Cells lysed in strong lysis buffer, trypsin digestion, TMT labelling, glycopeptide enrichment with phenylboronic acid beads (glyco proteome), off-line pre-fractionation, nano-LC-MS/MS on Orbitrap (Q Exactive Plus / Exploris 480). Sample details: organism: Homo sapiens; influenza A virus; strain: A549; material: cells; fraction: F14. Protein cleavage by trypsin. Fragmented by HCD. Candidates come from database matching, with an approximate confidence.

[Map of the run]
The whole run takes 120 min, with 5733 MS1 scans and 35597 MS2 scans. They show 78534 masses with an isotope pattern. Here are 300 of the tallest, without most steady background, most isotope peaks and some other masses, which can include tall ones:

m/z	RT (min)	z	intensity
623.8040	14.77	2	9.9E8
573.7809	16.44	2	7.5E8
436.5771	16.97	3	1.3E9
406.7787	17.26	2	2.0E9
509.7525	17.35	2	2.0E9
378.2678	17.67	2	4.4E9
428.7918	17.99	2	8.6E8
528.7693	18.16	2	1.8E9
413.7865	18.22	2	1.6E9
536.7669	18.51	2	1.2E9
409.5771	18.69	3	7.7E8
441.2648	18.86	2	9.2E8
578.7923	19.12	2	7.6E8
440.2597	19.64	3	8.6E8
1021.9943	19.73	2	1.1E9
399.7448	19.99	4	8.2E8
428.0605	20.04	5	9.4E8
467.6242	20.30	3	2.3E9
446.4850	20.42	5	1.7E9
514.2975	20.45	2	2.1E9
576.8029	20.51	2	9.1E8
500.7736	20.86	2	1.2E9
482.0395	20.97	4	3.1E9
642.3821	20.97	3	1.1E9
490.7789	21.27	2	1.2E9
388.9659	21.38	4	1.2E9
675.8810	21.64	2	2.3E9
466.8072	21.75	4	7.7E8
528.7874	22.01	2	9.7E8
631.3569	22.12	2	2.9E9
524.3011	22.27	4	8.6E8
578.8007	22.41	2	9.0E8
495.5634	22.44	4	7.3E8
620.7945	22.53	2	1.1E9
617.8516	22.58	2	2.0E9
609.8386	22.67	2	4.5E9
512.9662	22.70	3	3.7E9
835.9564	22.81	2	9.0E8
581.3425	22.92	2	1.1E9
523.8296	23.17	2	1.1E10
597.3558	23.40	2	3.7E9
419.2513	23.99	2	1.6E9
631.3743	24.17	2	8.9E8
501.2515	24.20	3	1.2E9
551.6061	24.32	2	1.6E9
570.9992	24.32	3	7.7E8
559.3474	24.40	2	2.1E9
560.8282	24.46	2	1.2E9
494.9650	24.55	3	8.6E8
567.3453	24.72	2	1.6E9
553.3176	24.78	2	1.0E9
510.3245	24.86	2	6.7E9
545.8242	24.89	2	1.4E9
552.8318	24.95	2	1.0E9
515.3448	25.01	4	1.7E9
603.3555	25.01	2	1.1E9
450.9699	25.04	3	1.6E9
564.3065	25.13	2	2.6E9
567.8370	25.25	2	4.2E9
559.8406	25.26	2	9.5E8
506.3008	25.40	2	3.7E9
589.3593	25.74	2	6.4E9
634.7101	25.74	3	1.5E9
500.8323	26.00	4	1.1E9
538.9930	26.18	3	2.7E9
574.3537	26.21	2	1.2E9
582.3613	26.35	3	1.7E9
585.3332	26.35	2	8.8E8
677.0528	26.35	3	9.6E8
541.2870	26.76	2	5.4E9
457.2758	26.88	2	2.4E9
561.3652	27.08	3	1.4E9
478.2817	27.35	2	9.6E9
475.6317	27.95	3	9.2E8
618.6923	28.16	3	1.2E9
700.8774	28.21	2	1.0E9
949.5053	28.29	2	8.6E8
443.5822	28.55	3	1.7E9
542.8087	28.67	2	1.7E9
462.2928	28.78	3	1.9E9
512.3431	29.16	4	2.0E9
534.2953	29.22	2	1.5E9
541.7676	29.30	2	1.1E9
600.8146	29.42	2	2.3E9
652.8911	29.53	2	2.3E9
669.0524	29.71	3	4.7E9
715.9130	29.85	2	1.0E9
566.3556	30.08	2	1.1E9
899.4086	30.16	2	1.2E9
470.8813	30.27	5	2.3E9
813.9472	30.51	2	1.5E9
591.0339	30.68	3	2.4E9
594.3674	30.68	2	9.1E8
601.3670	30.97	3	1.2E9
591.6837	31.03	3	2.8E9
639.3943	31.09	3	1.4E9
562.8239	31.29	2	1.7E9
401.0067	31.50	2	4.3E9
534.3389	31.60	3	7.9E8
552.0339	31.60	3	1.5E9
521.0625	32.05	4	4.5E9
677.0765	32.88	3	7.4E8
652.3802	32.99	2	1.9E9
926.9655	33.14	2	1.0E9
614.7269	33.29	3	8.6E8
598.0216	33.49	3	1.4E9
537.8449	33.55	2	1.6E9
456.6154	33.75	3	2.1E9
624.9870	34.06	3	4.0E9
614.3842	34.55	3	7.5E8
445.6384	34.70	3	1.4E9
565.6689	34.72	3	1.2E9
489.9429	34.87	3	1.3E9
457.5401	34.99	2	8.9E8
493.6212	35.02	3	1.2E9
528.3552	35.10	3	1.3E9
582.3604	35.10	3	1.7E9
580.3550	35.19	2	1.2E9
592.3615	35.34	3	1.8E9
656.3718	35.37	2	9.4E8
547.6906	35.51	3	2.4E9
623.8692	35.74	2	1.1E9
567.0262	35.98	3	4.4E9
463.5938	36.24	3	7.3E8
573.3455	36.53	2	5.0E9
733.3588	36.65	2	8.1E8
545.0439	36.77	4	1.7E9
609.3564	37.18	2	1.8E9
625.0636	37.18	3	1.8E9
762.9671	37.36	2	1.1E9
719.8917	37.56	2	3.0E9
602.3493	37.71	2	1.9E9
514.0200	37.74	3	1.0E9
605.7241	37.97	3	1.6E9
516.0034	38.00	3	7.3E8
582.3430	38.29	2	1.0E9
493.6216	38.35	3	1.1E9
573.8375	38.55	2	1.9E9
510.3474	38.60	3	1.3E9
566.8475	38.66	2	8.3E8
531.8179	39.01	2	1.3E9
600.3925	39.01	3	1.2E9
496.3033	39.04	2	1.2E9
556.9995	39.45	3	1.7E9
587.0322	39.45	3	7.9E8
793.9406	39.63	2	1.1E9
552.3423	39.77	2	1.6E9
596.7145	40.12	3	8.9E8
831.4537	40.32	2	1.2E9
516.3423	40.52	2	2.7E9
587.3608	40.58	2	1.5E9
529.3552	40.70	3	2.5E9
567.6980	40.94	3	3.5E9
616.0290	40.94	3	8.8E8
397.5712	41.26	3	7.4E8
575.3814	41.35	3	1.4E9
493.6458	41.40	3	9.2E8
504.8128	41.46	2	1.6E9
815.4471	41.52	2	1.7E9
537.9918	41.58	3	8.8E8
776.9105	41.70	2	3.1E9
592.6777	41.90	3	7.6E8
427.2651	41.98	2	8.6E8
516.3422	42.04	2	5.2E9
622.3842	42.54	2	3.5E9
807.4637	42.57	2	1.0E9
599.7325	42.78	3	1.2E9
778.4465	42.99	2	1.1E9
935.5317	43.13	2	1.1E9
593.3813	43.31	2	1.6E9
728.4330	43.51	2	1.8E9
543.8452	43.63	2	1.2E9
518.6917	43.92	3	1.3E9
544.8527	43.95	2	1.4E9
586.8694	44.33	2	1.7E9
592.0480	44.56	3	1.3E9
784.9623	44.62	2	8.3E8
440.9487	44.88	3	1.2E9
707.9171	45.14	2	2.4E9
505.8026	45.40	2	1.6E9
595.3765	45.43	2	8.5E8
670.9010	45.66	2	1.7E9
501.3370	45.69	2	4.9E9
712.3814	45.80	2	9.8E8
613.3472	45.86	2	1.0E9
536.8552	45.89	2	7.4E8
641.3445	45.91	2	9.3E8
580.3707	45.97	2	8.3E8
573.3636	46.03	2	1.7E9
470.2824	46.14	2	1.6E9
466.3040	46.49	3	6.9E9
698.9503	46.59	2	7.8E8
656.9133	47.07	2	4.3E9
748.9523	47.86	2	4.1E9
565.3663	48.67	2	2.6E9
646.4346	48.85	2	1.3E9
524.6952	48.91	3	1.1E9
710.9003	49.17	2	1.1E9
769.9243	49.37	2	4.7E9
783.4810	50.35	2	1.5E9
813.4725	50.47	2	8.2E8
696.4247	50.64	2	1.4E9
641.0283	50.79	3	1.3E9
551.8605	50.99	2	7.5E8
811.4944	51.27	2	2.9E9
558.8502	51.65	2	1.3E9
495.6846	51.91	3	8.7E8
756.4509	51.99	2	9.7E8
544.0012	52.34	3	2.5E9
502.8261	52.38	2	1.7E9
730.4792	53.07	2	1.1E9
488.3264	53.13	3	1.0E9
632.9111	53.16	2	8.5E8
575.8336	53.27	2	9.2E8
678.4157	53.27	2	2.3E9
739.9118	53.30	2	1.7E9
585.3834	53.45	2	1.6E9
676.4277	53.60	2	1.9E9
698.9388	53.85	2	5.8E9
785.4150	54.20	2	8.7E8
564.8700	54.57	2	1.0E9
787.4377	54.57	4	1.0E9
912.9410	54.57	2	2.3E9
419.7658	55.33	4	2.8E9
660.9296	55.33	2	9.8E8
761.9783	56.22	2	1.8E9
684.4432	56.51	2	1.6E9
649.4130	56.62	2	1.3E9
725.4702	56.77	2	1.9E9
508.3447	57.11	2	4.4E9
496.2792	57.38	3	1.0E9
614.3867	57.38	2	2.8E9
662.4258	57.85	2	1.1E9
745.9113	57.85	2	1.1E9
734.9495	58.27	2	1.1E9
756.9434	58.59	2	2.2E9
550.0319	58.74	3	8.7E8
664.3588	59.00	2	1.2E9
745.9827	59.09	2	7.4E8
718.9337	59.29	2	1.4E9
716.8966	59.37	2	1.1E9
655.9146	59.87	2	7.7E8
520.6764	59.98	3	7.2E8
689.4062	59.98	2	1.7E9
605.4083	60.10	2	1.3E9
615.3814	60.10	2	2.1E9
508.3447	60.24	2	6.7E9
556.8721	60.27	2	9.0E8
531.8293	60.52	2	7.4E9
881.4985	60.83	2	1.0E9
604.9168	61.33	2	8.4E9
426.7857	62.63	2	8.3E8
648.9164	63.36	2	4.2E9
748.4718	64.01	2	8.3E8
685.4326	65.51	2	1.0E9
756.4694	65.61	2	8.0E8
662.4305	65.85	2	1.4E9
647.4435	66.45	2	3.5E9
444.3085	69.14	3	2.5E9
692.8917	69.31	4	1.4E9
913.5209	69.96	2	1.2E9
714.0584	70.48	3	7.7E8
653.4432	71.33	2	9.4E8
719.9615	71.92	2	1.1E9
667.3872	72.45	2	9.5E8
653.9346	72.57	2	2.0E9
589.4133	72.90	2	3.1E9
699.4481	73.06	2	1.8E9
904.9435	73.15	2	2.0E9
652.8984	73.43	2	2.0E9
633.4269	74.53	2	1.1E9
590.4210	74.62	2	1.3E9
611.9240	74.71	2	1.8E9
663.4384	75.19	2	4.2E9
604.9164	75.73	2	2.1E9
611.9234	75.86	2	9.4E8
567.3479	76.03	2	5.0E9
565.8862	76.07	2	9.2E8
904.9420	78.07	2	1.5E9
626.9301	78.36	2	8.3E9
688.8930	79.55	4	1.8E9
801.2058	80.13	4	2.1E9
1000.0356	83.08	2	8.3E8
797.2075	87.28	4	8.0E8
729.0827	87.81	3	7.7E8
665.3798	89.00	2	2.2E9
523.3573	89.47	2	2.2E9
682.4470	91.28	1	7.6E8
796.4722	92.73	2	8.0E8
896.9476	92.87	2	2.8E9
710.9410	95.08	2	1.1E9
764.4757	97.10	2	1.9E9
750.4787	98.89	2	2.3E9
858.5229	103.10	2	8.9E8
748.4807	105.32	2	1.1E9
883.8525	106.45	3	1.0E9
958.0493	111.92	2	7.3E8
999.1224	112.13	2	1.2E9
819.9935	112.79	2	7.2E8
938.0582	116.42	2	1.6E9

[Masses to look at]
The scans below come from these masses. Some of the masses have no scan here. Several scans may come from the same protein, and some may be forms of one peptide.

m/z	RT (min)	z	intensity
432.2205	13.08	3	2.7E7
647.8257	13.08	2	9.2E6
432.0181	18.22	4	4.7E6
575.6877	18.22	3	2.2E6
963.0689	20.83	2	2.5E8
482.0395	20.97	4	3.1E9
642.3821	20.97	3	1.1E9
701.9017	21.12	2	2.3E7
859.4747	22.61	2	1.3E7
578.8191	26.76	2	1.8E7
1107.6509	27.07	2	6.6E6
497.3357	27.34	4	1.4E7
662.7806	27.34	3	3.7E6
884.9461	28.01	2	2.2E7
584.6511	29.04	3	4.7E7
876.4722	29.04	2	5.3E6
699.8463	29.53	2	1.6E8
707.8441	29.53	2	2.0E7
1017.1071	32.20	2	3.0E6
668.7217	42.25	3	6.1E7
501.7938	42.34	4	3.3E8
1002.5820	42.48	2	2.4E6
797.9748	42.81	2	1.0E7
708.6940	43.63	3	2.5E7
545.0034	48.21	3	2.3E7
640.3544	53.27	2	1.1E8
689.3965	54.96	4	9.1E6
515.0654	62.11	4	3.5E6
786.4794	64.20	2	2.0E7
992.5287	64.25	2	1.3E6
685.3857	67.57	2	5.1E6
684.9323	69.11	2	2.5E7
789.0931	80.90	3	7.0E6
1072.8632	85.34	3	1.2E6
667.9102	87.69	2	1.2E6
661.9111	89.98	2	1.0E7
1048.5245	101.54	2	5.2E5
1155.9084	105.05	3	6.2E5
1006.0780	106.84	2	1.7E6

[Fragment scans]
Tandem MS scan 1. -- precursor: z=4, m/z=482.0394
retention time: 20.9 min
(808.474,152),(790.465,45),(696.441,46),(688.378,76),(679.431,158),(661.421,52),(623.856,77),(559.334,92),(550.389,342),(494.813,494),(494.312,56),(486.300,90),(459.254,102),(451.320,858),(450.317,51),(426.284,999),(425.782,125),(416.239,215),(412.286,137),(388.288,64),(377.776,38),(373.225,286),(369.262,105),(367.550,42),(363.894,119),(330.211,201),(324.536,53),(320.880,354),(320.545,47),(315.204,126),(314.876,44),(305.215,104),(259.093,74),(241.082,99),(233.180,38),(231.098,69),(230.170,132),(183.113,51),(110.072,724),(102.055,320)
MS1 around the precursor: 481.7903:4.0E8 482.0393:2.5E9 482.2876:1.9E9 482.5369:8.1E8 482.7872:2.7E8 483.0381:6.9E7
Peptide: (tmtpro)-K(tmtpro)NHEEEVK(tmtpro)
Reliability: firm, 99%
Protein: Keratin, type I cytoskeletal 18 (KRT18, P05783) (or a close relative)
Fragment annotation: 451.320 is y1, 550.389 is y2, 679.431 is y3, 808.474 is y4, 369.262 is b1++, 426.284 is b2++, 494.813 is b3++, 330.211 is b3+++, 559.334 is b4++, 373.225 is b4+++, 623.856 is b5++, 416.239 is b5+++, 688.378 is b6++, 459.254 is b6+++, 661.421 is y3-H2O, 790.465 is y4-H2O, 486.300 is b3-NH3++, 231.098 is internal EE-CO, 241.082 is internal EE-H2O, 259.093 is internal EE, 102.055 is imm E, 110.072 is imm H, 305.215 is whole tag

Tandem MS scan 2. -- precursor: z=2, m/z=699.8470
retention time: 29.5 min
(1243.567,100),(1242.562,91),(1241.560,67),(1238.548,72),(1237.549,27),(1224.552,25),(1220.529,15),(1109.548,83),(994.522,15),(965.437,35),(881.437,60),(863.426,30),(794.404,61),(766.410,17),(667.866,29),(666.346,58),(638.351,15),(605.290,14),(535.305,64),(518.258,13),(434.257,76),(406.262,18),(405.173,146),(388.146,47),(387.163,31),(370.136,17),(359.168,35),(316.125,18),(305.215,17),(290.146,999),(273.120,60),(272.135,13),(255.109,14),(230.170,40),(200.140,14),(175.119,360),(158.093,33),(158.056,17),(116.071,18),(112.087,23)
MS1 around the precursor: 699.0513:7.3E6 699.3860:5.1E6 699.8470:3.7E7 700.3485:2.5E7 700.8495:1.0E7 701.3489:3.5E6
Peptide: (tmtpro)-ETMQSLN(deam)DR
Reliability: firm, 99%
Protein: Keratin, type I cytoskeletal 18 (KRT18, P05783) (or a close relative)
Fragment annotation: 175.119 is y1, 290.146 is y2, 405.173 is y3, 518.258 is y4, 605.290 is y5, 965.437 is y8, 434.257 is b1, 535.305 is b2, 666.346 is b3, 794.404 is b4, 881.437 is b5, 994.522 is b6, 1109.548 is b7, 158.093 is y1-NH3, 272.135 is y2-H2O, 273.120 is y2-NH3, 387.163 is y3-H2O, 388.146 is y3-NH3, 863.426 is b5-H2O, 406.262 is a1, 638.351 is a3, 766.410 is a4, 112.087 is imm R-NH3, 305.215 is whole tag

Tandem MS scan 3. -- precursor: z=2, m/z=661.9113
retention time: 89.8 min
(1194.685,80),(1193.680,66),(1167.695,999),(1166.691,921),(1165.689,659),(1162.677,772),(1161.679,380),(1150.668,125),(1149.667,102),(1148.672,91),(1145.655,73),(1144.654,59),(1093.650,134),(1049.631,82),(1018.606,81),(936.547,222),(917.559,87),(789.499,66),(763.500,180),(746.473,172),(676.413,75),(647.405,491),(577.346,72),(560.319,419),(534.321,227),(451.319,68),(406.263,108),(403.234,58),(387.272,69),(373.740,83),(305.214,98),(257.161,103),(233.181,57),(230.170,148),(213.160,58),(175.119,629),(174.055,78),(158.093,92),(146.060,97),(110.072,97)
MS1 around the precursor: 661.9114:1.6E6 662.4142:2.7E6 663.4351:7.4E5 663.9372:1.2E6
Peptide: (tmtpro)-TQLVW(kyn)LVR
Reliability: good, 90%
Protein: Integrator complex subunit 3 (INTS3, Q68E01)
Fragment annotation: 175.119 is y1, 387.272 is y3, 577.346 is y4, 676.413 is y5, 789.499 is y6, 917.559 is y7, 406.263 is b1, 534.321 is b2, 647.405 is b3, 746.473 is b4, 936.547 is b5, 1049.631 is b6, 158.093 is y1-NH3, 257.161 is y2-NH3, 560.319 is y4-NH3, 403.234 is internal LVW(kyn), 305.214 is whole tag

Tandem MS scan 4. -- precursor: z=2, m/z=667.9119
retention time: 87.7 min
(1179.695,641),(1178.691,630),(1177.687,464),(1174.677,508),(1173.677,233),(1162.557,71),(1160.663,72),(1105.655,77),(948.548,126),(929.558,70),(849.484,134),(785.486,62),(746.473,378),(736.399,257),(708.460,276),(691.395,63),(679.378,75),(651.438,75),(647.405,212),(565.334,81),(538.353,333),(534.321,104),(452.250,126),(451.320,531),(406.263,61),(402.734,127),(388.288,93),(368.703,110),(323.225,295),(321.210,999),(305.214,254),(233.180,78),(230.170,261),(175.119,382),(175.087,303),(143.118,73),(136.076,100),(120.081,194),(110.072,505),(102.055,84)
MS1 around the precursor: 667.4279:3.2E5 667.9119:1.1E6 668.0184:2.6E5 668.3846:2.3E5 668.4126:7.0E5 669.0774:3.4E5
Peptide: (tmtpro)-TQLVW(ox)LVR
Reliability: tentative, 40%
Protein: Integrator complex subunit 3 (INTS3, Q68E01), if the peptide is right
Fragment annotation: 175.119 is y1, 929.558 is y7, 406.263 is b1, 534.321 is b2, 647.405 is b3, 746.473 is b4, 948.548 is b5, 305.214 is whole tag

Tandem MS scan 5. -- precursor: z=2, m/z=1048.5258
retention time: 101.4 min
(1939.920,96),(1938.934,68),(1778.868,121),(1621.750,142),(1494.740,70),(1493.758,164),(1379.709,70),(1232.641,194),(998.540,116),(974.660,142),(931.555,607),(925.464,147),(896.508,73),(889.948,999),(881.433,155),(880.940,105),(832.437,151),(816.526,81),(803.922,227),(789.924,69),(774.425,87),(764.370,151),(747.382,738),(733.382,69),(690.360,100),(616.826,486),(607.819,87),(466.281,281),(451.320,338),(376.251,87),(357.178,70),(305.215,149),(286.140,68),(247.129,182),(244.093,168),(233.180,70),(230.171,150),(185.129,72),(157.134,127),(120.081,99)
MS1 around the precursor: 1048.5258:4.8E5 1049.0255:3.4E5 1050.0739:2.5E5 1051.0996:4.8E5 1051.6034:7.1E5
Peptide: (tmtpro)-RLLEDGEDFNLGDALD
Reliability: firm, 99%
Protein: Keratin, type I cytoskeletal 18 (KRT18, P05783) (or a close relative)
Fragment annotation: 247.129 is y2, 816.526 is b4, 931.555 is b5, 1232.641 is b8, 616.826 is b8++, 1379.709 is b9, 690.360 is b9++, 1493.758 is b10, 747.382 is b10++, 803.922 is b11++, 832.437 is b12++, 889.948 is b13++, 925.464 is b14++, 607.819 is b8-H2O++, 880.940 is b13-H2O++, 881.433 is b13-NH3++, 157.134 is internal AL-CO, 185.129 is internal AL, 244.093 is internal GDA, 286.140 is internal LGD, 357.178 is internal LGDA, 120.081 is imm F, 305.215 is whole tag

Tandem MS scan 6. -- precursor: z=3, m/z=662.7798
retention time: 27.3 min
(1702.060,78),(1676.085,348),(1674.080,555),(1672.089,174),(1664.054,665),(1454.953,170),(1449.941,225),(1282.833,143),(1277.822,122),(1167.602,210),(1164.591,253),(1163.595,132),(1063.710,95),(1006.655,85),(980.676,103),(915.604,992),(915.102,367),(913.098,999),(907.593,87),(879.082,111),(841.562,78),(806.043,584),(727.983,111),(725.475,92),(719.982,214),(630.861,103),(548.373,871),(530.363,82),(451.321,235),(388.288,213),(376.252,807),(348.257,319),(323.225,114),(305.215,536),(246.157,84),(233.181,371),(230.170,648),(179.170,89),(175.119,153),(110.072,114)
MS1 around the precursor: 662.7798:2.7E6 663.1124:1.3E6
Peptide: (tmtpro)-APTK(tmtpro)K(tmtpro)PK(tmtpro)
Reliability: good, 95%
Protein: Histone H1.0 (H1-0, P07305)
Fragment annotation: 451.321 is y1, 548.373 is y2, 980.676 is y3, 806.043 is y6++, 376.252 is b1, 1006.655 is b4, 719.982 is b5++, 530.363 is y2-H2O, 348.257 is a1, 1063.710 is internal PTK(tmtpro)K(tmtpro), 305.215 is whole tag

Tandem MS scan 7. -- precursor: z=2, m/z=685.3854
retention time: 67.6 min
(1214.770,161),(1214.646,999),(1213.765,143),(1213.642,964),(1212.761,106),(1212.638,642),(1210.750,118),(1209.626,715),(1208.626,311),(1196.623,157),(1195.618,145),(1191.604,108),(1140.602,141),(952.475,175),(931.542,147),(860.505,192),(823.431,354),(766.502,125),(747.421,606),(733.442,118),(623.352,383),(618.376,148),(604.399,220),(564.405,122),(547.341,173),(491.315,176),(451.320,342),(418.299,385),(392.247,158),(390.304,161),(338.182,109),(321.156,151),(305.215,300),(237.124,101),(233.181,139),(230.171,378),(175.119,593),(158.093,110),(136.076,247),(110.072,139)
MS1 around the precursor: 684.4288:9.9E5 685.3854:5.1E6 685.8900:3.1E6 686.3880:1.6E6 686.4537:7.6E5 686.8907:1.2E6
Peptide: (tmtpro)-LEAEIATYR
Reliability: firm, 99%
Protein: Keratin, type I cytoskeletal 18 (KRT18, P05783) (or a close relative)
Fragment annotation: 175.119 is y1, 338.182 is y2, 623.352 is y5, 823.431 is y7, 952.475 is y8, 418.299 is b1, 547.341 is b2, 618.376 is b3, 747.421 is b4, 860.505 is b5, 931.542 is b6, 158.093 is y1-NH3, 321.156 is y2-NH3, 390.304 is a1, 136.076 is imm Y, 305.215 is whole tag

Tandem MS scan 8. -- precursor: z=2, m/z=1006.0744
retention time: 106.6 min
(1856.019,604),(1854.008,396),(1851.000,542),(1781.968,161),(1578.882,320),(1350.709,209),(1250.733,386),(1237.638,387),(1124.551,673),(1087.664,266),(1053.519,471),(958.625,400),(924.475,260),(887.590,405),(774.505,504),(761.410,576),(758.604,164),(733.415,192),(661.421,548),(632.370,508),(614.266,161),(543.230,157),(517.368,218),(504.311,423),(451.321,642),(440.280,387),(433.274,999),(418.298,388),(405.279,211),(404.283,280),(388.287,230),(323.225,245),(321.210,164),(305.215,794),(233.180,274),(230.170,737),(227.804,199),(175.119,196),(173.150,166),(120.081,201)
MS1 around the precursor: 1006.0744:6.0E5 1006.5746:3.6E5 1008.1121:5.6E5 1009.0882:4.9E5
Peptide: (tmtpro)-QAQEYEALLN(-nh3)IK(tmtpro)
Reliability: fair, 75%
Protein: Keratin, type I cytoskeletal 18 (KRT18, P05783) (or a close relative), if the peptide is right
Fragment annotation: 451.321 is y1, 661.421 is y3, 774.505 is y4, 887.590 is y5, 958.625 is y6, 1087.664 is y7, 1250.733 is y8, 1578.882 is y11, 433.274 is b1, 504.311 is b2, 632.370 is b3, 761.410 is b4, 924.475 is b5, 1053.519 is b6, 1124.551 is b7, 1237.638 is b8, 405.279 is a1, 733.415 is a4, 305.215 is whole tag

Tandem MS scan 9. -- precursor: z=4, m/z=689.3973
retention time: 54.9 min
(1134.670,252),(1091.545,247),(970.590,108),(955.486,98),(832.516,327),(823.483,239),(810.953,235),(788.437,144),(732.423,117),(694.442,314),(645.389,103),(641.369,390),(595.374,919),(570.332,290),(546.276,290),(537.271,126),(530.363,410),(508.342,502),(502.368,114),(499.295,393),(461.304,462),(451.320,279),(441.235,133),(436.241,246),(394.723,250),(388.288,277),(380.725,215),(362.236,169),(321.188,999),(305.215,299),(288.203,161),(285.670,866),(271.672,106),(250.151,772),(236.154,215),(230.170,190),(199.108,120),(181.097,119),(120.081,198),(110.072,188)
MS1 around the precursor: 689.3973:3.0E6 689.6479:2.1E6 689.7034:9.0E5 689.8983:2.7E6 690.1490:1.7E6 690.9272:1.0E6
Peptide: (tmtpro)-GHAAFTSDPK(tmtpro)PTIEVSGK(tmtpro)
Reliability: firm, 99%
Protein: Glutathione reductase, mitochondrial (GSR, P00390)
Fragment annotation: 451.320 is y1, 508.342 is y2, 595.374 is y3, 694.442 is y4, 823.483 is y5, 1134.670 is y8, 832.516 is y10++, 362.236 is b1, 499.295 is b2, 250.151 is b2++, 570.332 is b3, 285.670 is b3++, 641.369 is b4, 321.188 is b4++, 788.437 is b5, 394.723 is b5++, 1091.545 is b8, 546.276 is b8++, 810.953 is b10++, 436.241 is b6-H2O++, 537.271 is b8-H2O++, 181.097 is internal PT-H2O, 199.108 is internal PT, 441.235 is internal PTIE, 502.368 is internal PK(tmtpro)-CO, 530.363 is internal PK(tmtpro), 645.389 is internal DPK(tmtpro), 732.423 is internal SDPK(tmtpro), 970.590 is internal PK(tmtpro)PTIE, 110.072 is imm H, 120.081 is imm F, 305.215 is whole tag

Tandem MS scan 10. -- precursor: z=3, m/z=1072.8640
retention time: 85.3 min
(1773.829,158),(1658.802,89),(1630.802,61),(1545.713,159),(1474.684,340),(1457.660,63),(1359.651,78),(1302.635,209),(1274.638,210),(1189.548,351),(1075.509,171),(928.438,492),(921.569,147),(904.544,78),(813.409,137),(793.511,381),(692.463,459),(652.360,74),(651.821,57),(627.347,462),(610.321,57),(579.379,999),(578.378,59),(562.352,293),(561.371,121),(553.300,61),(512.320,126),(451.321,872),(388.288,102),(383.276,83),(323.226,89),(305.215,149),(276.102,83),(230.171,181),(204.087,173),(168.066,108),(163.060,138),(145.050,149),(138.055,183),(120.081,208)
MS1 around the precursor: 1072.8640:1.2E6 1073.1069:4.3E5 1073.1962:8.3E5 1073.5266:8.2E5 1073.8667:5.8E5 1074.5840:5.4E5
Peptide: RLLEDGEDFNLGDALDSSNSM(ox)QTIQK(tmtpro)
Reliability: firm, 99%
Protein: Keratin, type I cytoskeletal 18 (KRT18, P05783) (or a close relative)
Fragment annotation: 451.321 is y1, 579.379 is y2, 692.463 is y3, 793.511 is y4, 921.569 is y5, 383.276 is b3, 512.320 is b4, 627.347 is b5, 813.409 is b7, 928.438 is b8, 1075.509 is b9, 1189.548 is b10, 1302.635 is b11, 651.821 is b11++, 1359.651 is b12, 1474.684 is b13, 1545.713 is b14, 1658.802 is b15, 1773.829 is b16, 561.371 is y2-H2O, 562.352 is y2-NH3, 904.544 is y5-NH3, 610.321 is b5-NH3, 1457.660 is b13-NH3, 1274.638 is a11, 1630.802 is a15, 276.102 is internal M(ox)Q, 120.081 is imm F, 305.215 is whole tag

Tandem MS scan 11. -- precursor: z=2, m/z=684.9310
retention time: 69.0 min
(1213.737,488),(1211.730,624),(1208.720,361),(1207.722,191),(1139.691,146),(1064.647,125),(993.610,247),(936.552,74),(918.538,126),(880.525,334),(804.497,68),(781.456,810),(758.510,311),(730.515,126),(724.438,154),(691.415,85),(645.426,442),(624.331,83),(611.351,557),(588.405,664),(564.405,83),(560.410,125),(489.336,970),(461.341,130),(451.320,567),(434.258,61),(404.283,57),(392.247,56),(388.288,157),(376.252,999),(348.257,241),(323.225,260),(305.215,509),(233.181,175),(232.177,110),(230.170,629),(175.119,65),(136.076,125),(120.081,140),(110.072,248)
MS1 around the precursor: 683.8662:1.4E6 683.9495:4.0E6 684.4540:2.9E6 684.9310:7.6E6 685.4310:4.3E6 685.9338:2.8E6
Peptide: (tmtpro)-ALVGLC(cam)K(tmtpro)
Reliability: firm, 99%
Protein: Protein unc-45 homolog A (UNC45A, Q9H3U1)
Fragment annotation: 451.320 is y1, 611.351 is y2, 724.438 is y3, 781.456 is y4, 880.525 is y5, 993.610 is y6, 376.252 is b1, 489.336 is b2, 588.405 is b3, 645.426 is b4, 758.510 is b5, 918.538 is b6, 348.257 is a1, 461.341 is a2, 560.410 is a3, 730.515 is a5, 305.215 is whole tag

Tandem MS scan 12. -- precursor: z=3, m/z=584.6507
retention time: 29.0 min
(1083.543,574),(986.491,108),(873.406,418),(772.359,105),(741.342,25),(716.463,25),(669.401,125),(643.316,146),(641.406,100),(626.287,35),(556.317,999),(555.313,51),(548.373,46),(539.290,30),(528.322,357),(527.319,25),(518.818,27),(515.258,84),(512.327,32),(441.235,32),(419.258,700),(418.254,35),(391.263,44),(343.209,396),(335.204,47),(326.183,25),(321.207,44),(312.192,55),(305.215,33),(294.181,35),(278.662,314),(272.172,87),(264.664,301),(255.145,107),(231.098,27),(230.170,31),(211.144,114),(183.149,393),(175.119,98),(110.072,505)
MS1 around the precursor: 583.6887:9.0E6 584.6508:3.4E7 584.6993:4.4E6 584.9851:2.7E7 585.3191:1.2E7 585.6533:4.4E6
Peptide: (tmtpro)-NHIPITEQGDAPR
Reliability: firm, 99%
Protein: Gem-associated protein 6 (GEMIN6, Q8WXD5)
Fragment annotation: 175.119 is y1, 272.172 is y2, 343.209 is y3, 515.258 is y5, 643.316 is y6, 772.359 is y7, 873.406 is y8, 986.491 is y9, 1083.543 is y10, 419.258 is b1, 556.317 is b2, 278.662 is b2++, 669.401 is b3, 335.204 is b3++, 555.313 is b7++, 255.145 is y2-NH3, 326.183 is y3-NH3, 626.287 is y6-NH3, 539.290 is b2-NH3, 391.263 is a1, 528.322 is a2, 641.406 is a3, 183.149 is internal IP-CO, 211.144 is internal IP, 231.098 is internal TE, 294.181 is internal PIT-H2O, 312.192 is internal PIT, 441.235 is internal PITE, 110.072 is imm H, 305.215 is whole tag

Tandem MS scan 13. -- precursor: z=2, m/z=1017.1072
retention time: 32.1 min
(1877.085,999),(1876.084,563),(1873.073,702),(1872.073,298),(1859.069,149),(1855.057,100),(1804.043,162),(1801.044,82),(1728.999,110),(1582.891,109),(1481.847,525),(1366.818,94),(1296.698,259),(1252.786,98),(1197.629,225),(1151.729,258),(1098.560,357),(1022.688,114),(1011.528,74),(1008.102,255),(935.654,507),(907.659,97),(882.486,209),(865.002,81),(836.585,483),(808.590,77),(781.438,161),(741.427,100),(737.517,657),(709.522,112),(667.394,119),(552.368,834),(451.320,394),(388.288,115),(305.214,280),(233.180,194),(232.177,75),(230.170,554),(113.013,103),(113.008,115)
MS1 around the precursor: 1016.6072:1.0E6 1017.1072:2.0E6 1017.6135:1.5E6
Peptide: (tmtpro)-K(tmtpro)VVSETNDTK(tmtpro)
Reliability: firm, 99%
Protein: Keratin, type I cytoskeletal 18 (KRT18, P05783) (or a close relative)
Fragment annotation: 451.320 is y1, 552.368 is y2, 667.394 is y3, 781.438 is y4, 882.486 is y5, 1011.528 is y6, 1098.560 is y7, 1197.629 is y8, 1296.698 is y9, 737.517 is b1, 836.585 is b2, 935.654 is b3, 1022.688 is b4, 1151.729 is b5, 1252.786 is b6, 1366.818 is b7, 1481.847 is b8, 741.427 is b8++, 1582.891 is b9, 709.522 is a1, 808.590 is a2, 907.659 is a3, 1008.102 is p-H2O++, 305.214 is whole tag

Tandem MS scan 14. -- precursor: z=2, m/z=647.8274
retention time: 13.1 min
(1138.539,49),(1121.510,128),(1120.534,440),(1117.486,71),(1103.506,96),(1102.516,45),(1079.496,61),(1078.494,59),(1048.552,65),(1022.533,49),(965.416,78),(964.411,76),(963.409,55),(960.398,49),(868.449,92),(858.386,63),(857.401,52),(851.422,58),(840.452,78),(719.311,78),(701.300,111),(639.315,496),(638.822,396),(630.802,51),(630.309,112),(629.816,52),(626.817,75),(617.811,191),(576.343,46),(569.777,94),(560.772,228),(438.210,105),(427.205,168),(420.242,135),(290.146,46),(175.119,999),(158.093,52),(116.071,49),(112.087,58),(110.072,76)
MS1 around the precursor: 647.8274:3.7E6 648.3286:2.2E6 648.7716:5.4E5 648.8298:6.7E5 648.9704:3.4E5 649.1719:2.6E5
Peptide: (tmtpro)-DRYEHDR
Reliability: firm, 99%
Protein: Zinc finger CCCH domain-containing protein 13 (ZC3H13, Q5T200)
Fragment annotation: 175.119 is y1, 290.146 is y2, 427.205 is y3, 719.311 is y5, 438.210 is y6++, 420.242 is b1, 576.343 is b2, 868.449 is b4, 1120.534 is b6, 560.772 is b6++, 158.093 is y1-NH3, 701.300 is y5-H2O, 857.401 is y6-H2O, 858.386 is y6-NH3, 851.422 is b4-NH3, 1102.516 is b6-H2O, 1103.506 is b6-NH3, 840.452 is a4, 638.822 is p-H2O++, 639.315 is p-NH3++, 110.072 is imm H, 112.087 is imm R-NH3

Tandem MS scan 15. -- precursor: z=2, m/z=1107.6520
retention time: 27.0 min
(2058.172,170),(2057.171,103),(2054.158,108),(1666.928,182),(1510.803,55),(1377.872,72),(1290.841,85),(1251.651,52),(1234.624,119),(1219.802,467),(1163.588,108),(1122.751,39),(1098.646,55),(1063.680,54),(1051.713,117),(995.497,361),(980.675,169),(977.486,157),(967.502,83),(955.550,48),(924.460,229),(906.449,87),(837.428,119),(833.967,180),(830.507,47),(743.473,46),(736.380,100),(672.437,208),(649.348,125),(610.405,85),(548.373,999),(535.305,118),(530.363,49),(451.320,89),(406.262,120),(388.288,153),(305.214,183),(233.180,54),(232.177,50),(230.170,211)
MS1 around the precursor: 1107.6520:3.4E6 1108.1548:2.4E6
Peptide: (tmtpro)-TENSTSAPAAK(tmtpro)PK(tmtpro)
Reliability: firm, 99%
Protein: Histone H1.0 (H1-0, P07305)
Fragment annotation: 451.320 is y1, 548.373 is y2, 980.675 is y3, 1051.713 is y4, 1122.751 is y5, 1219.802 is y6, 610.405 is y6++, 1290.841 is y7, 1377.872 is y8, 406.262 is b1, 535.305 is b2, 649.348 is b3, 736.380 is b4, 837.428 is b5, 924.460 is b6, 995.497 is b7, 1163.588 is b9, 1234.624 is b10, 1666.928 is b11, 833.967 is b11++, 530.363 is y2-H2O, 906.449 is b6-H2O, 977.486 is b7-H2O, 967.502 is a7, 1098.646 is p-H2O++, 672.437 is internal PAAK(tmtpro), 305.214 is whole tag

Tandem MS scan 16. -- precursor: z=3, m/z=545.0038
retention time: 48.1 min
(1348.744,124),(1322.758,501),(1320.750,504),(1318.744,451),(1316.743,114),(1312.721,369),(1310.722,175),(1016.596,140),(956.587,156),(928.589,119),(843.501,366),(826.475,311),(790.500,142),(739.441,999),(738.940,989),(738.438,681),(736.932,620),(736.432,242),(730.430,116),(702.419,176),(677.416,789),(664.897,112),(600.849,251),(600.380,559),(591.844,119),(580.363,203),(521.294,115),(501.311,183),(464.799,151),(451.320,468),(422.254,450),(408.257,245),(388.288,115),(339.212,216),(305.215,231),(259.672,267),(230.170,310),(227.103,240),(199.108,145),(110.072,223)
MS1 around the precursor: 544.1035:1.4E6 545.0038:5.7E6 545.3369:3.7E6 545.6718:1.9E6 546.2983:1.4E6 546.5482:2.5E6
Peptide: (tmtpro)-GRVPELPEK(tmtpro)
Reliability: firm, 99%
Protein: Zinc finger CCCH domain-containing protein 13 (ZC3H13, Q5T200)
Fragment annotation: 451.320 is y1, 580.363 is y2, 677.416 is y3, 339.212 is y3++, 790.500 is y4, 1016.596 is y6, 259.672 is b2++, 843.501 is b5, 422.254 is b5++, 956.587 is b6, 591.844 is b8++, 501.311 is b2-NH3, 600.380 is b3-NH3, 826.475 is b5-NH3, 928.589 is a6, 305.215 is whole tag

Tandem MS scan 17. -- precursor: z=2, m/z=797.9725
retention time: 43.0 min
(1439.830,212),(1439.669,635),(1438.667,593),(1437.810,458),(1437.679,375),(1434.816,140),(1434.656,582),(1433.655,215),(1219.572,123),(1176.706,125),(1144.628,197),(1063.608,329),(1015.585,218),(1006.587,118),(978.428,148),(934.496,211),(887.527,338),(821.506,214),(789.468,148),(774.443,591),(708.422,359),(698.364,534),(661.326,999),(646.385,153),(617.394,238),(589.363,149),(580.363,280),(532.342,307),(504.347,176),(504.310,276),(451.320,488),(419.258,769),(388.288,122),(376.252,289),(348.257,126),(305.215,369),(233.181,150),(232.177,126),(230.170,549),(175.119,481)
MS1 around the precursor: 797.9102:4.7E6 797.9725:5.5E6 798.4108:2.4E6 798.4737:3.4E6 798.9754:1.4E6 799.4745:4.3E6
Peptide: (tmtpro)-NIGGQIQEK(tmtpro)
Reliability: firm, 99%
Protein: Protein unc-45 homolog A (UNC45A, Q9H3U1)
Fragment annotation: 451.320 is y1, 580.363 is y2, 708.422 is y3, 821.506 is y4, 1006.587 is y6, 1063.608 is y7, 419.258 is b1, 532.342 is b2, 589.363 is b3, 646.385 is b4, 774.443 is b5, 887.527 is b6, 1015.585 is b7, 1144.628 is b8, 504.347 is a2, 789.468 is p-NH3++, 305.215 is whole tag

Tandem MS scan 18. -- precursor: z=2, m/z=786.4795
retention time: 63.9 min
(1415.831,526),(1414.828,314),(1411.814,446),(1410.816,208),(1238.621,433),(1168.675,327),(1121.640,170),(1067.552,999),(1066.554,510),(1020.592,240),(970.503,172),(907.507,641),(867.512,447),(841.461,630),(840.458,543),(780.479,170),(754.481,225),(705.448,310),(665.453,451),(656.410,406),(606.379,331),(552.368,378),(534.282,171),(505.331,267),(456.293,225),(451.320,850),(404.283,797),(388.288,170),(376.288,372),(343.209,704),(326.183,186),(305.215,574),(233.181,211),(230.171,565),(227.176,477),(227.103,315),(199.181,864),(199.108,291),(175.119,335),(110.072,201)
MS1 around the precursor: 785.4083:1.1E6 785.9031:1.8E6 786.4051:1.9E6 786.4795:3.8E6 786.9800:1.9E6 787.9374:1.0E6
Peptide: (tmtpro)-VTTVSDLTK(tmtpro)
Reliability: firm, 99%
Protein: Signal-regulatory protein gamma (SIRPG, Q9P1W8) (or a close relative)
Fragment annotation: 451.320 is y1, 552.368 is y2, 665.453 is y3, 780.479 is y4, 867.512 is y5, 1168.675 is y8, 404.283 is b1, 505.331 is b2, 606.379 is b3, 705.448 is b4, 907.507 is b6, 1020.592 is b7, 1121.640 is b8, 376.288 is a1, 305.215 is whole tag

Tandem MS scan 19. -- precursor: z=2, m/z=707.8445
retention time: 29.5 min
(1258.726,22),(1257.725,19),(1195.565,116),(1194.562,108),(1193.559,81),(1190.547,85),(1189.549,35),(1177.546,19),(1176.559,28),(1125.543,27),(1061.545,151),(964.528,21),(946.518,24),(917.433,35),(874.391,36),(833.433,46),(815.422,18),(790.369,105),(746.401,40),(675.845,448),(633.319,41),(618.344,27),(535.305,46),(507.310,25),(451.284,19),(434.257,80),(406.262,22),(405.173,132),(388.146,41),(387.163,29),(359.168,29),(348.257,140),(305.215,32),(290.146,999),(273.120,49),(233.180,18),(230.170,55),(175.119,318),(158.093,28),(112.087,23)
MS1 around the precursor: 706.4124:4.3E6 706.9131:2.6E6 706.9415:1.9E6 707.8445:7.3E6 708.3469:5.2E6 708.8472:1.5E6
Relative to scan 2, the neutral mass is about 16.00 Da heavier. Shared peaks include that scan's b1, b2, y1, y2 and y3. Shifted by that mass: scan 2's b7 to 1125.543.
Peptide: (tmtpro)-ETM(ox)QSLN(deam)DR
Reliability: firm, 99%
Protein: Keratin, type I cytoskeletal 18 (KRT18, P05783) (or a close relative)
Fragment annotation: 175.119 is y1, 290.146 is y2, 405.173 is y3, 434.257 is b1, 535.305 is b2, 1125.543 is b7, 158.093 is y1-NH3, 273.120 is y2-NH3, 387.163 is y3-H2O, 388.146 is y3-NH3, 917.433 is y8-CH4SO, 618.344 is b3-CH4SO, 746.401 is b4-CH4SO, 833.433 is b5-CH4SO, 946.518 is b6-CH4SO, 1061.545 is b7-CH4SO, 406.262 is a1, 507.310 is a2, 675.845 is p-CH4SO++, 112.087 is imm R-NH3, 305.215 is whole tag

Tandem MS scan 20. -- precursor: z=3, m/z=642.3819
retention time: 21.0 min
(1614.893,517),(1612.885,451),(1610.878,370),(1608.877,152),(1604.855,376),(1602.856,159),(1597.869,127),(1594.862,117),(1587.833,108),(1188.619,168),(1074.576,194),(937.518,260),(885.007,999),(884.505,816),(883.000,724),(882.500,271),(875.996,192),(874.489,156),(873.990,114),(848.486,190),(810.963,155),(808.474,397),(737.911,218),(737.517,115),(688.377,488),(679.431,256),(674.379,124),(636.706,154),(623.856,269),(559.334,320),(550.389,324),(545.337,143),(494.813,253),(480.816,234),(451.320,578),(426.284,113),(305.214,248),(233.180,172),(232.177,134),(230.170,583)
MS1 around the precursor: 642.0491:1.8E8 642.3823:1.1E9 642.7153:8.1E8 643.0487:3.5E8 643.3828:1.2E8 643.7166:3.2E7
The same neutral mass as scan 1, at another charge and at about the same time. Shared peaks include scan 1's b3++, b4++, b5++, b6++, y1, y2, y3 and y4.
Peptide: (tmtpro)-K(tmtpro)NHEEEVK(tmtpro)
Reliability: firm, 99%
Protein: Keratin, type I cytoskeletal 18 (KRT18, P05783) (or a close relative)
Fragment annotation: 451.320 is y1, 550.389 is y2, 679.431 is y3, 808.474 is y4, 937.518 is y5, 1074.576 is y6, 1188.619 is y7, 737.517 is b1, 426.284 is b2++, 494.813 is b3++, 559.334 is b4++, 623.856 is b5++, 688.377 is b6++, 737.911 is b7++, 636.706 is p-NH3+++, 305.214 is whole tag

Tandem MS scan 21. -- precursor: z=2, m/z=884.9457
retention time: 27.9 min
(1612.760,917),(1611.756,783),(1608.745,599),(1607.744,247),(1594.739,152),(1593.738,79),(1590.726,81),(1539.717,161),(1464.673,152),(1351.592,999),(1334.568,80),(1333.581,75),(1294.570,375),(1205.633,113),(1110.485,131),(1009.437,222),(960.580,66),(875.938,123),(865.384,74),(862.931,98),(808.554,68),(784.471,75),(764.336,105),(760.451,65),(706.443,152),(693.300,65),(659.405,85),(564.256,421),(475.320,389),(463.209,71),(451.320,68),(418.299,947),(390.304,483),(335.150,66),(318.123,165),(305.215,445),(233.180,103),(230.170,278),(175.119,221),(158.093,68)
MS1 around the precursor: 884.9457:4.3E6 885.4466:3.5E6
Peptide: (tmtpro)-LGPSTGSTAETQC(cam)R
Reliability: firm, 99%
Protein: Zinc finger CCCH domain-containing protein 13 (ZC3H13, Q5T200)
Fragment annotation: 175.119 is y1, 335.150 is y2, 463.209 is y3, 564.256 is y4, 693.300 is y5, 764.336 is y6, 865.384 is y7, 1009.437 is y9, 1110.485 is y10, 1294.570 is y12, 1351.592 is y13, 418.299 is b1, 475.320 is b2, 659.405 is b4, 760.451 is b5, 1205.633 is b10, 158.093 is y1-NH3, 318.123 is y2-NH3, 1333.581 is y13-H2O, 1334.568 is y13-NH3, 390.304 is a1, 875.938 is p-H2O++, 305.215 is whole tag

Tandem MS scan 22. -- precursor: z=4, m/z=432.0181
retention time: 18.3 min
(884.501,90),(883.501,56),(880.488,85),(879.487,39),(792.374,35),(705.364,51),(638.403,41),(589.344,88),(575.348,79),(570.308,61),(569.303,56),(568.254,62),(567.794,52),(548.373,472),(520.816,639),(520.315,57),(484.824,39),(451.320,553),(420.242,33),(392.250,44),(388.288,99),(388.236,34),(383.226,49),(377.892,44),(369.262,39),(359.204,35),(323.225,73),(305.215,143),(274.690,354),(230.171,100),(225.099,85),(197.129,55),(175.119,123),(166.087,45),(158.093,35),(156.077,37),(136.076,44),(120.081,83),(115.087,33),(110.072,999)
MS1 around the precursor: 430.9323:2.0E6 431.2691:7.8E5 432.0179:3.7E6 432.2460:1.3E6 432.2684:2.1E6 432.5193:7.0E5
Peptide: (tmtpro)-K(tmtpro)STDHPK(tmtpro)
Reliability: firm, 98%
Protein: Histone H1.0 (H1-0, P07305)
Fragment annotation: 451.320 is y1, 548.373 is y2, 274.690 is y2++, 369.262 is b1++, 520.816 is b4++, 589.344 is b5++, 883.501 is y5-H2O, 110.072 is imm H, 305.215 is whole tag

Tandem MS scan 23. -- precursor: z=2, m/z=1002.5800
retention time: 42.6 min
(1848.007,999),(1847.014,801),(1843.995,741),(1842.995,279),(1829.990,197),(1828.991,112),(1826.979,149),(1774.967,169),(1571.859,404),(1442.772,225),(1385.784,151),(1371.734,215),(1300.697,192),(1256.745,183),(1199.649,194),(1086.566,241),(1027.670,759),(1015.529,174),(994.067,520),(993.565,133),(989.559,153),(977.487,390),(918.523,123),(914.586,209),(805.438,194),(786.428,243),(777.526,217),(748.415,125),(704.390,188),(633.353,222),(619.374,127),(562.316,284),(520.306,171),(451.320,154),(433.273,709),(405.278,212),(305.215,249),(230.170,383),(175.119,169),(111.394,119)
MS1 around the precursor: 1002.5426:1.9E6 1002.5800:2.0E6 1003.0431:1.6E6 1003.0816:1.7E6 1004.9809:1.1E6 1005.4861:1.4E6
Peptide: (tmtpro)-QSVENDIHGLRK(tmtpro)
Reliability: firm, 99%
Protein: Keratin, type I cytoskeletal 18 (KRT18, P05783) (or a close relative)
Fragment annotation: 451.320 is y1, 777.526 is y4, 914.586 is y5, 1027.670 is y6, 1256.745 is y8, 1385.784 is y9, 433.273 is b1, 520.306 is b2, 619.374 is b3, 748.415 is b4, 977.487 is b6, 405.278 is a1, 993.565 is p-H2O++, 994.067 is p-NH3++, 305.215 is whole tag

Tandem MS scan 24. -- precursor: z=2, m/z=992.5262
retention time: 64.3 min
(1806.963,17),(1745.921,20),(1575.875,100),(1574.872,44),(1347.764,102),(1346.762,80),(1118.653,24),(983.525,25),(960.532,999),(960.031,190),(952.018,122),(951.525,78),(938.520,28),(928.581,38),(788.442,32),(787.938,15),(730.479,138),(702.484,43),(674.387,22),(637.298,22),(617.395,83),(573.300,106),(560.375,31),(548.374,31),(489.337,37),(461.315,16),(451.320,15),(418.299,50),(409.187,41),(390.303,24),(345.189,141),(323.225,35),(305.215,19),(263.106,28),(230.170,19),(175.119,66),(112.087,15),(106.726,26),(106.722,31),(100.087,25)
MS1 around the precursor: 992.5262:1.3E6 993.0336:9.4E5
Peptide: (tmtpro)-RTVQSLEIDLDSM(ox)R picked at isotope +1
Reliability: tentative, 55%
Protein: Keratin, type I cytoskeletal 18 (KRT18, P05783) (or a close relative), if the peptide is right
Fragment annotation: 175.119 is y1, 409.187 is y3, 637.298 is y5, 461.315 is b1, 1118.653 is b7, 1346.762 is b9, 1574.872 is b11, 787.938 is b11++, 345.189 is y3-CH4SO, 573.300 is y5-CH4SO, 960.031 is p-CH4SO++, 983.525 is p-NH3++, 112.087 is imm R-NH3, 305.215 is whole tag, 788.442 is b11++ iso1, 960.532 is p-CH4SO++ iso1, 1347.764 is b9 iso1, 1575.875 is b11 iso1

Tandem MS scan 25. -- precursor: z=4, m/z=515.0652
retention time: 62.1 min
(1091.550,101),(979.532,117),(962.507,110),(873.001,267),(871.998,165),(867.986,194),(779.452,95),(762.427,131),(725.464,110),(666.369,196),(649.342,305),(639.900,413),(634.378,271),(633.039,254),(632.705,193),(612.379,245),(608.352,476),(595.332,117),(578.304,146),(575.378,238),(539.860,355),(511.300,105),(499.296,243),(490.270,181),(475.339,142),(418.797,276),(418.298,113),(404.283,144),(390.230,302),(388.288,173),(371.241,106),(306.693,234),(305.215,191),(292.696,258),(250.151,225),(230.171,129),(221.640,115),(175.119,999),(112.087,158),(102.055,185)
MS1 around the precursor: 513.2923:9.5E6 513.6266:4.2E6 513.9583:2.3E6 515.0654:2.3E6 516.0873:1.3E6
Peptide: (tmtpro)-VK(tmtpro)LEAEIATYRR
Reliability: firm, 99%
Protein: Keratin, type I cytoskeletal 18 (KRT18, P05783) (or a close relative)
Fragment annotation: 175.119 is y1, 595.332 is y4, 666.369 is y5, 779.452 is y6, 390.230 is y6++, 979.532 is y8, 490.270 is y8++, 404.283 is b1, 418.797 is b2++, 475.339 is b3++, 539.860 is b4++, 575.378 is b5++, 639.900 is b6++, 578.304 is y4-NH3, 649.342 is y5-NH3, 762.427 is y6-NH3, 962.507 is y8-NH3, 1091.550 is y9-NH3, 102.055 is imm E, 112.087 is imm R-NH3, 305.215 is whole tag

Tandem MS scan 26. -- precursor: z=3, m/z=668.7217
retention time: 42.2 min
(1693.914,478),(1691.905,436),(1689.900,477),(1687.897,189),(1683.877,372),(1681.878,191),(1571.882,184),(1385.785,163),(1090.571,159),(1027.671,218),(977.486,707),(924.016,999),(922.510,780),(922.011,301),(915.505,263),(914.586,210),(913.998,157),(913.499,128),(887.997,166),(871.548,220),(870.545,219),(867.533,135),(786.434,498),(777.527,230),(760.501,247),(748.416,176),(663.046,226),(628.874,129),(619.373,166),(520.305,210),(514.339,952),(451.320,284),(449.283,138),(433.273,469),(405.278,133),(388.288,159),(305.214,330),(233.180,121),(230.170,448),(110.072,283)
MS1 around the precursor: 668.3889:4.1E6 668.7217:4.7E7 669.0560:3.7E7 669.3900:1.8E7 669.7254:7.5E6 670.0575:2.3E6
Same neutral mass as scan 23, in a different charge state and at about the same time. Recurring here: that scan's b3, b4, b6, y1, y4, y5, y6 and y9.
Peptide: (tmtpro)-QSVENDIHGLRK(tmtpro)
Reliability: firm, 99%
Protein: Keratin, type I cytoskeletal 18 (KRT18, P05783) (or a close relative)
Fragment annotation: 451.320 is y1, 777.527 is y4, 914.586 is y5, 1027.671 is y6, 514.339 is y6++, 628.874 is y8++, 1385.785 is y9, 1571.882 is y11, 433.273 is b1, 520.305 is b2, 619.373 is b3, 748.416 is b4, 977.486 is b6, 1090.571 is b7, 760.501 is y4-NH3, 449.283 is y5-NH3++, 405.278 is a1, 663.046 is p-NH3+++, 110.072 is imm H, 305.214 is whole tag

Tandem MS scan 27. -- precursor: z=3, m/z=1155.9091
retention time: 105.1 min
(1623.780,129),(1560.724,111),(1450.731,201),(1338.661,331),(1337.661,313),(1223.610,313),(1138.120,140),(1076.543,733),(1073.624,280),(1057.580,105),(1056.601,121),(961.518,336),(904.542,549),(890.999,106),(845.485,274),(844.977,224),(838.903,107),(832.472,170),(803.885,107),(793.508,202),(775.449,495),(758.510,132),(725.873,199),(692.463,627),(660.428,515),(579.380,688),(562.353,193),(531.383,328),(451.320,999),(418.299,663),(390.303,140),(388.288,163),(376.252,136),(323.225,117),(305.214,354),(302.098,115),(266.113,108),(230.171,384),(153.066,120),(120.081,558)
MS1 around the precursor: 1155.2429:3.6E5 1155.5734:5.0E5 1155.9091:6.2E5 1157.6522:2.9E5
Peptide: (tmtpro)-LLEDGEDFNLGDALDSSNSM(ox)QTIQK(tmtpro)T
Reliability: good, 90%
Protein: Keratin, type I cytoskeletal 18 (KRT18, P05783) (or a close relative)
Fragment annotation: 793.508 is y4, 418.299 is b1, 531.383 is b2, 660.428 is b3, 775.449 is b4, 832.472 is b5, 961.518 is b6, 1076.543 is b7, 1223.610 is b8, 1337.661 is b9, 1450.731 is b10, 390.303 is a1, 302.098 is internal EDG, 120.081 is imm F, 305.214 is whole tag, 1338.661 is b9 iso1

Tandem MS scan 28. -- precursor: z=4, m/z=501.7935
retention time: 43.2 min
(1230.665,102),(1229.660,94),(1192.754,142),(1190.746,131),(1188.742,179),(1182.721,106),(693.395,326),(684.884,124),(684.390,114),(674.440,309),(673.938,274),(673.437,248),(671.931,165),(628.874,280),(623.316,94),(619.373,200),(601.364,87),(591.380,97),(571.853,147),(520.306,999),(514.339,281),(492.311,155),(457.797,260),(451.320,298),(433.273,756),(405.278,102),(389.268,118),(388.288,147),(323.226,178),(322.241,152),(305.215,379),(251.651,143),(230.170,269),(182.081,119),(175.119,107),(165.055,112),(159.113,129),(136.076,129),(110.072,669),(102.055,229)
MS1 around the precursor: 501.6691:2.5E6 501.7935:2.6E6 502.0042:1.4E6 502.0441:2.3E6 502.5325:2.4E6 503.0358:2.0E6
Same neutral mass as scan 23, in a different charge state. Shared peaks include scan 23's b1, b2, b3 and y1.
Peptide: (tmtpro)-QSVENDIHGLRK(tmtpro)
Reliability: firm, 99%
Protein: Keratin, type I cytoskeletal 18 (KRT18, P05783) (or a close relative)
Fragment annotation: 451.320 is y1, 389.268 is y4++, 457.797 is y5++, 514.339 is y6++, 571.853 is y7++, 628.874 is y8++, 693.395 is y9++, 433.273 is b1, 520.306 is b2, 619.373 is b3, 684.390 is y9-H2O++, 684.884 is y9-NH3++, 601.364 is b3-H2O, 405.278 is a1, 492.311 is a2, 591.380 is a3, 102.055 is imm E, 110.072 is imm H, 305.215 is whole tag

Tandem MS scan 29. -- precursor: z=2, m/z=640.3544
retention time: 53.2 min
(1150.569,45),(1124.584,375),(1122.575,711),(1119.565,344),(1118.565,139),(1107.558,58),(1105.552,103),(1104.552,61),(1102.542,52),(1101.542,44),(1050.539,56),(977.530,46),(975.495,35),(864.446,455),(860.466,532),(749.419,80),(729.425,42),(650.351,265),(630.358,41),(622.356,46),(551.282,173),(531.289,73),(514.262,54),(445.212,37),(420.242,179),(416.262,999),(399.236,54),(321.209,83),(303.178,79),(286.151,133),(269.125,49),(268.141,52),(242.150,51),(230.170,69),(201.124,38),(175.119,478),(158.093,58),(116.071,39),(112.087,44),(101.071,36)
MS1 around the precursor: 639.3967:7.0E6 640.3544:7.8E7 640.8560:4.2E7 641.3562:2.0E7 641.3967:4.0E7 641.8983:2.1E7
Peptide: (tmtpro)-DMVVDIQR
Reliability: firm, 99%
Protein: Nuclear migration protein nudC (NUDC, Q9Y266)
Fragment annotation: 175.119 is y1, 303.178 is y2, 416.262 is y3, 531.289 is y4, 630.358 is y5, 729.425 is y6, 860.466 is y7, 420.242 is b1, 551.282 is b2, 650.351 is b3, 749.419 is b4, 864.446 is b5, 977.530 is b6, 158.093 is y1-NH3, 286.151 is y2-NH3, 399.236 is y3-NH3, 514.262 is y4-NH3, 622.356 is a3, 242.150 is internal IQ, 445.212 is internal MVVD, 101.071 is imm Q, 112.087 is imm R-NH3

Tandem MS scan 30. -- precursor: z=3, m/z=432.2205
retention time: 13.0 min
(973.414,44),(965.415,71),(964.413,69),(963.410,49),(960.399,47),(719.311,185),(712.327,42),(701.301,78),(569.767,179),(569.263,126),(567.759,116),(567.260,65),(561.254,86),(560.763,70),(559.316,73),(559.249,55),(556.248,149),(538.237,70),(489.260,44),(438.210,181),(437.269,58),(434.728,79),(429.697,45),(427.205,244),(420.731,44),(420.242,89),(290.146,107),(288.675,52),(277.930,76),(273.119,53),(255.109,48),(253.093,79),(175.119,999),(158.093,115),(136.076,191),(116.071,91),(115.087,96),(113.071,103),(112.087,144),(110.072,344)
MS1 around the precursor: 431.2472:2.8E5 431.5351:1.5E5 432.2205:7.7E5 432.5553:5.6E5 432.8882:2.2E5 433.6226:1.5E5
Same neutral mass as scan 14, at another charge and at about the same time. The peaks in common include scan 14's b1, y1, y2, y3, y5 and y6++.
Peptide: (tmtpro)-DRYEHDR
Reliability: firm, 99%
Protein: Zinc finger CCCH domain-containing protein 13 (ZC3H13, Q5T200)
Fragment annotation: 175.119 is y1, 290.146 is y2, 427.205 is y3, 556.248 is y4, 719.311 is y5, 438.210 is y6++, 420.242 is b1, 288.675 is b2++, 434.728 is b4++, 158.093 is y1-NH3, 273.119 is y2-NH3, 538.237 is y4-H2O, 701.301 is y5-H2O, 429.697 is y6-NH3++, 559.316 is b2-NH3, 253.093 is internal HD, 110.072 is imm H, 112.087 is imm R-NH3, 136.076 is imm Y

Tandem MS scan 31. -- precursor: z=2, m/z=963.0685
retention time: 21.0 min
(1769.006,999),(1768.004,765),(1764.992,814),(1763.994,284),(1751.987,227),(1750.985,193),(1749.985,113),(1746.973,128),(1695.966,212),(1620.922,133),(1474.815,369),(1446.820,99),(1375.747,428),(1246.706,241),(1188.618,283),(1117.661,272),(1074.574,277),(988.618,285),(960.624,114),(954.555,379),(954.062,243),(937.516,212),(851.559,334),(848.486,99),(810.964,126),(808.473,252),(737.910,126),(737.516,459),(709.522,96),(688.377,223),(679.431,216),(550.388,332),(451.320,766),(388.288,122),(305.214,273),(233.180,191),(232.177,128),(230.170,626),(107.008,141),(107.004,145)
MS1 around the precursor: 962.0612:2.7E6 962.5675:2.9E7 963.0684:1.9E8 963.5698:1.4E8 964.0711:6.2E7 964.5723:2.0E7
The same neutral mass as scan 20, in a different charge state and at about the same time. Recurring here: scan 20's b7++, y1, y2, y3, y4, y5, y6 and y7.
Peptide: (tmtpro)-K(tmtpro)NHEEEVK(tmtpro)
Reliability: firm, 99%
Protein: Keratin, type I cytoskeletal 18 (KRT18, P05783) (or a close relative)
Fragment annotation: 451.320 is y1, 550.388 is y2, 679.431 is y3, 808.473 is y4, 937.516 is y5, 1074.574 is y6, 1188.618 is y7, 737.516 is b1, 851.559 is b2, 988.618 is b3, 1117.661 is b4, 1246.706 is b5, 1375.747 is b6, 688.377 is b6++, 1474.815 is b7, 737.910 is b7++, 709.522 is a1, 960.624 is a3, 1446.820 is a7, 954.062 is p-H2O++, 954.555 is p-NH3++, 305.214 is whole tag

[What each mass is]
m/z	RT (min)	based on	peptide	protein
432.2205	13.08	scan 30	(tmtpro)-DRYEHDR	ZC3H13
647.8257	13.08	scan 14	(tmtpro)-DRYEHDR	ZC3H13
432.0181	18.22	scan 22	(tmtpro)-K(tmtpro)STDHPK(tmtpro)	H1-0
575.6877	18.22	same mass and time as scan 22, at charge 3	(tmtpro)-K(tmtpro)STDHPK(tmtpro)	H1-0
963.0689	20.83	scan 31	(tmtpro)-K(tmtpro)NHEEEVK(tmtpro)	KRT18 (or a close relative)
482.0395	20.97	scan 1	(tmtpro)-K(tmtpro)NHEEEVK(tmtpro)	KRT18 (or a close relative)
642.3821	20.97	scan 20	(tmtpro)-K(tmtpro)NHEEEVK(tmtpro)	KRT18 (or a close relative)
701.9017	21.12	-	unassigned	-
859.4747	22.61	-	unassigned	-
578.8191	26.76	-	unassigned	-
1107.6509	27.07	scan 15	(tmtpro)-TENSTSAPAAK(tmtpro)PK(tmtpro)	H1-0
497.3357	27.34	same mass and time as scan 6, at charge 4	(tmtpro)-APTK(tmtpro)K(tmtpro)PK(tmtpro)	H1-0
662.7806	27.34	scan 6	(tmtpro)-APTK(tmtpro)K(tmtpro)PK(tmtpro)	H1-0
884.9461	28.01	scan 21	(tmtpro)-LGPSTGSTAETQC(cam)R	ZC3H13
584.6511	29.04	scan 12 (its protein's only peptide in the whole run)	(tmtpro)-NHIPITEQGDAPR	GEMIN6 (rests on one peptide)
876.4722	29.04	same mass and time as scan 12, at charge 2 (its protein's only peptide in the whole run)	(tmtpro)-NHIPITEQGDAPR	GEMIN6 (rests on one peptide)
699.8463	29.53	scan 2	(tmtpro)-ETMQSLN(deam)DR	KRT18 (or a close relative)
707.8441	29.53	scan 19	(tmtpro)-ETM(ox)QSLN(deam)DR	KRT18 (or a close relative)
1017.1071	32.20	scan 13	(tmtpro)-K(tmtpro)VVSETNDTK(tmtpro)	KRT18 (or a close relative)
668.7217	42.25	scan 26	(tmtpro)-QSVENDIHGLRK(tmtpro)	KRT18 (or a close relative)
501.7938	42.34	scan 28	(tmtpro)-QSVENDIHGLRK(tmtpro)	KRT18 (or a close relative)
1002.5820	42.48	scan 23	(tmtpro)-QSVENDIHGLRK(tmtpro)	KRT18 (or a close relative)
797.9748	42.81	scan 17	(tmtpro)-NIGGQIQEK(tmtpro)	UNC45A
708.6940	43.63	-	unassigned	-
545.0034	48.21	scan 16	(tmtpro)-GRVPELPEK(tmtpro)	ZC3H13
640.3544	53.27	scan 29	(tmtpro)-DMVVDIQR	NUDC
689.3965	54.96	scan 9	(tmtpro)-GHAAFTSDPK(tmtpro)PTIEVSGK(tmtpro)	GSR
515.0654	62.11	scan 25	(tmtpro)-VK(tmtpro)LEAEIATYRR	KRT18 (or a close relative)
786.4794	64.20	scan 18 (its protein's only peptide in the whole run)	(tmtpro)-VTTVSDLTK(tmtpro)	SIRPG (or a close relative) (rests on one peptide)
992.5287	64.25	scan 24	(tmtpro)-RTVQSLEIDLDSM(ox)R picked at isotope +1 (uncertain)	KRT18 (or a close relative), if the peptide is right
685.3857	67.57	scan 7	(tmtpro)-LEAEIATYR	KRT18 (or a close relative)
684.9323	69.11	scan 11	(tmtpro)-ALVGLC(cam)K(tmtpro)	UNC45A
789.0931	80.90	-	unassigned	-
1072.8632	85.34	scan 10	RLLEDGEDFNLGDALDSSNSM(ox)QTIQK(tmtpro)	KRT18 (or a close relative)
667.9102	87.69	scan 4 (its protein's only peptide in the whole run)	(tmtpro)-TQLVW(ox)LVR (only a guess)	INTS3, if the peptide is right (rests on one peptide)
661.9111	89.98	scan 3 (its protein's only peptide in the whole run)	(tmtpro)-TQLVW(kyn)LVR	INTS3 (rests on one peptide)
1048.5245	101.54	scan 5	(tmtpro)-RLLEDGEDFNLGDALD	KRT18 (or a close relative)
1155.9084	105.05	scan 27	(tmtpro)-LLEDGEDFNLGDALDSSNSM(ox)QTIQK(tmtpro)T	KRT18 (or a close relative)
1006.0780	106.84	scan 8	(tmtpro)-QAQEYEALLN(-nh3)IK(tmtpro) (uncertain)	KRT18 (or a close relative), if the peptide is right

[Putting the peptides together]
- Scans 1, 2, 5, 7, 10, 13, 19, 20, 23, 25, 26, 27, 28 and 31: 9 peptides of Keratin, type I cytoskeletal 18 (KRT18, P05783). These scans cover residues 82-90, 176-187, 215-222, 371-408 and 417-426 of its 430 residues. 1 of the peptides could also come from a close relative. Scans 8 and 24 may belong here too.
- Scans 6, 15 and 22: 3 peptides of Histone H1.0 (H1-0, P07305). These scans cover residues 2-14, 21-27 and 133-139 of its 194 residues.
- Scans 11 and 17: 2 peptides of Protein unc-45 homolog A (UNC45A, Q9H3U1). These scans cover residues 134-142 and 498-504 of its 944 residues.
- Scans 14, 16, 21 and 30: 3 peptides of Zinc finger CCCH domain-containing protein 13 (ZC3H13, Q5T200). These scans cover residues 30-43, 565-573 and 1303-1309 of its 1668 residues.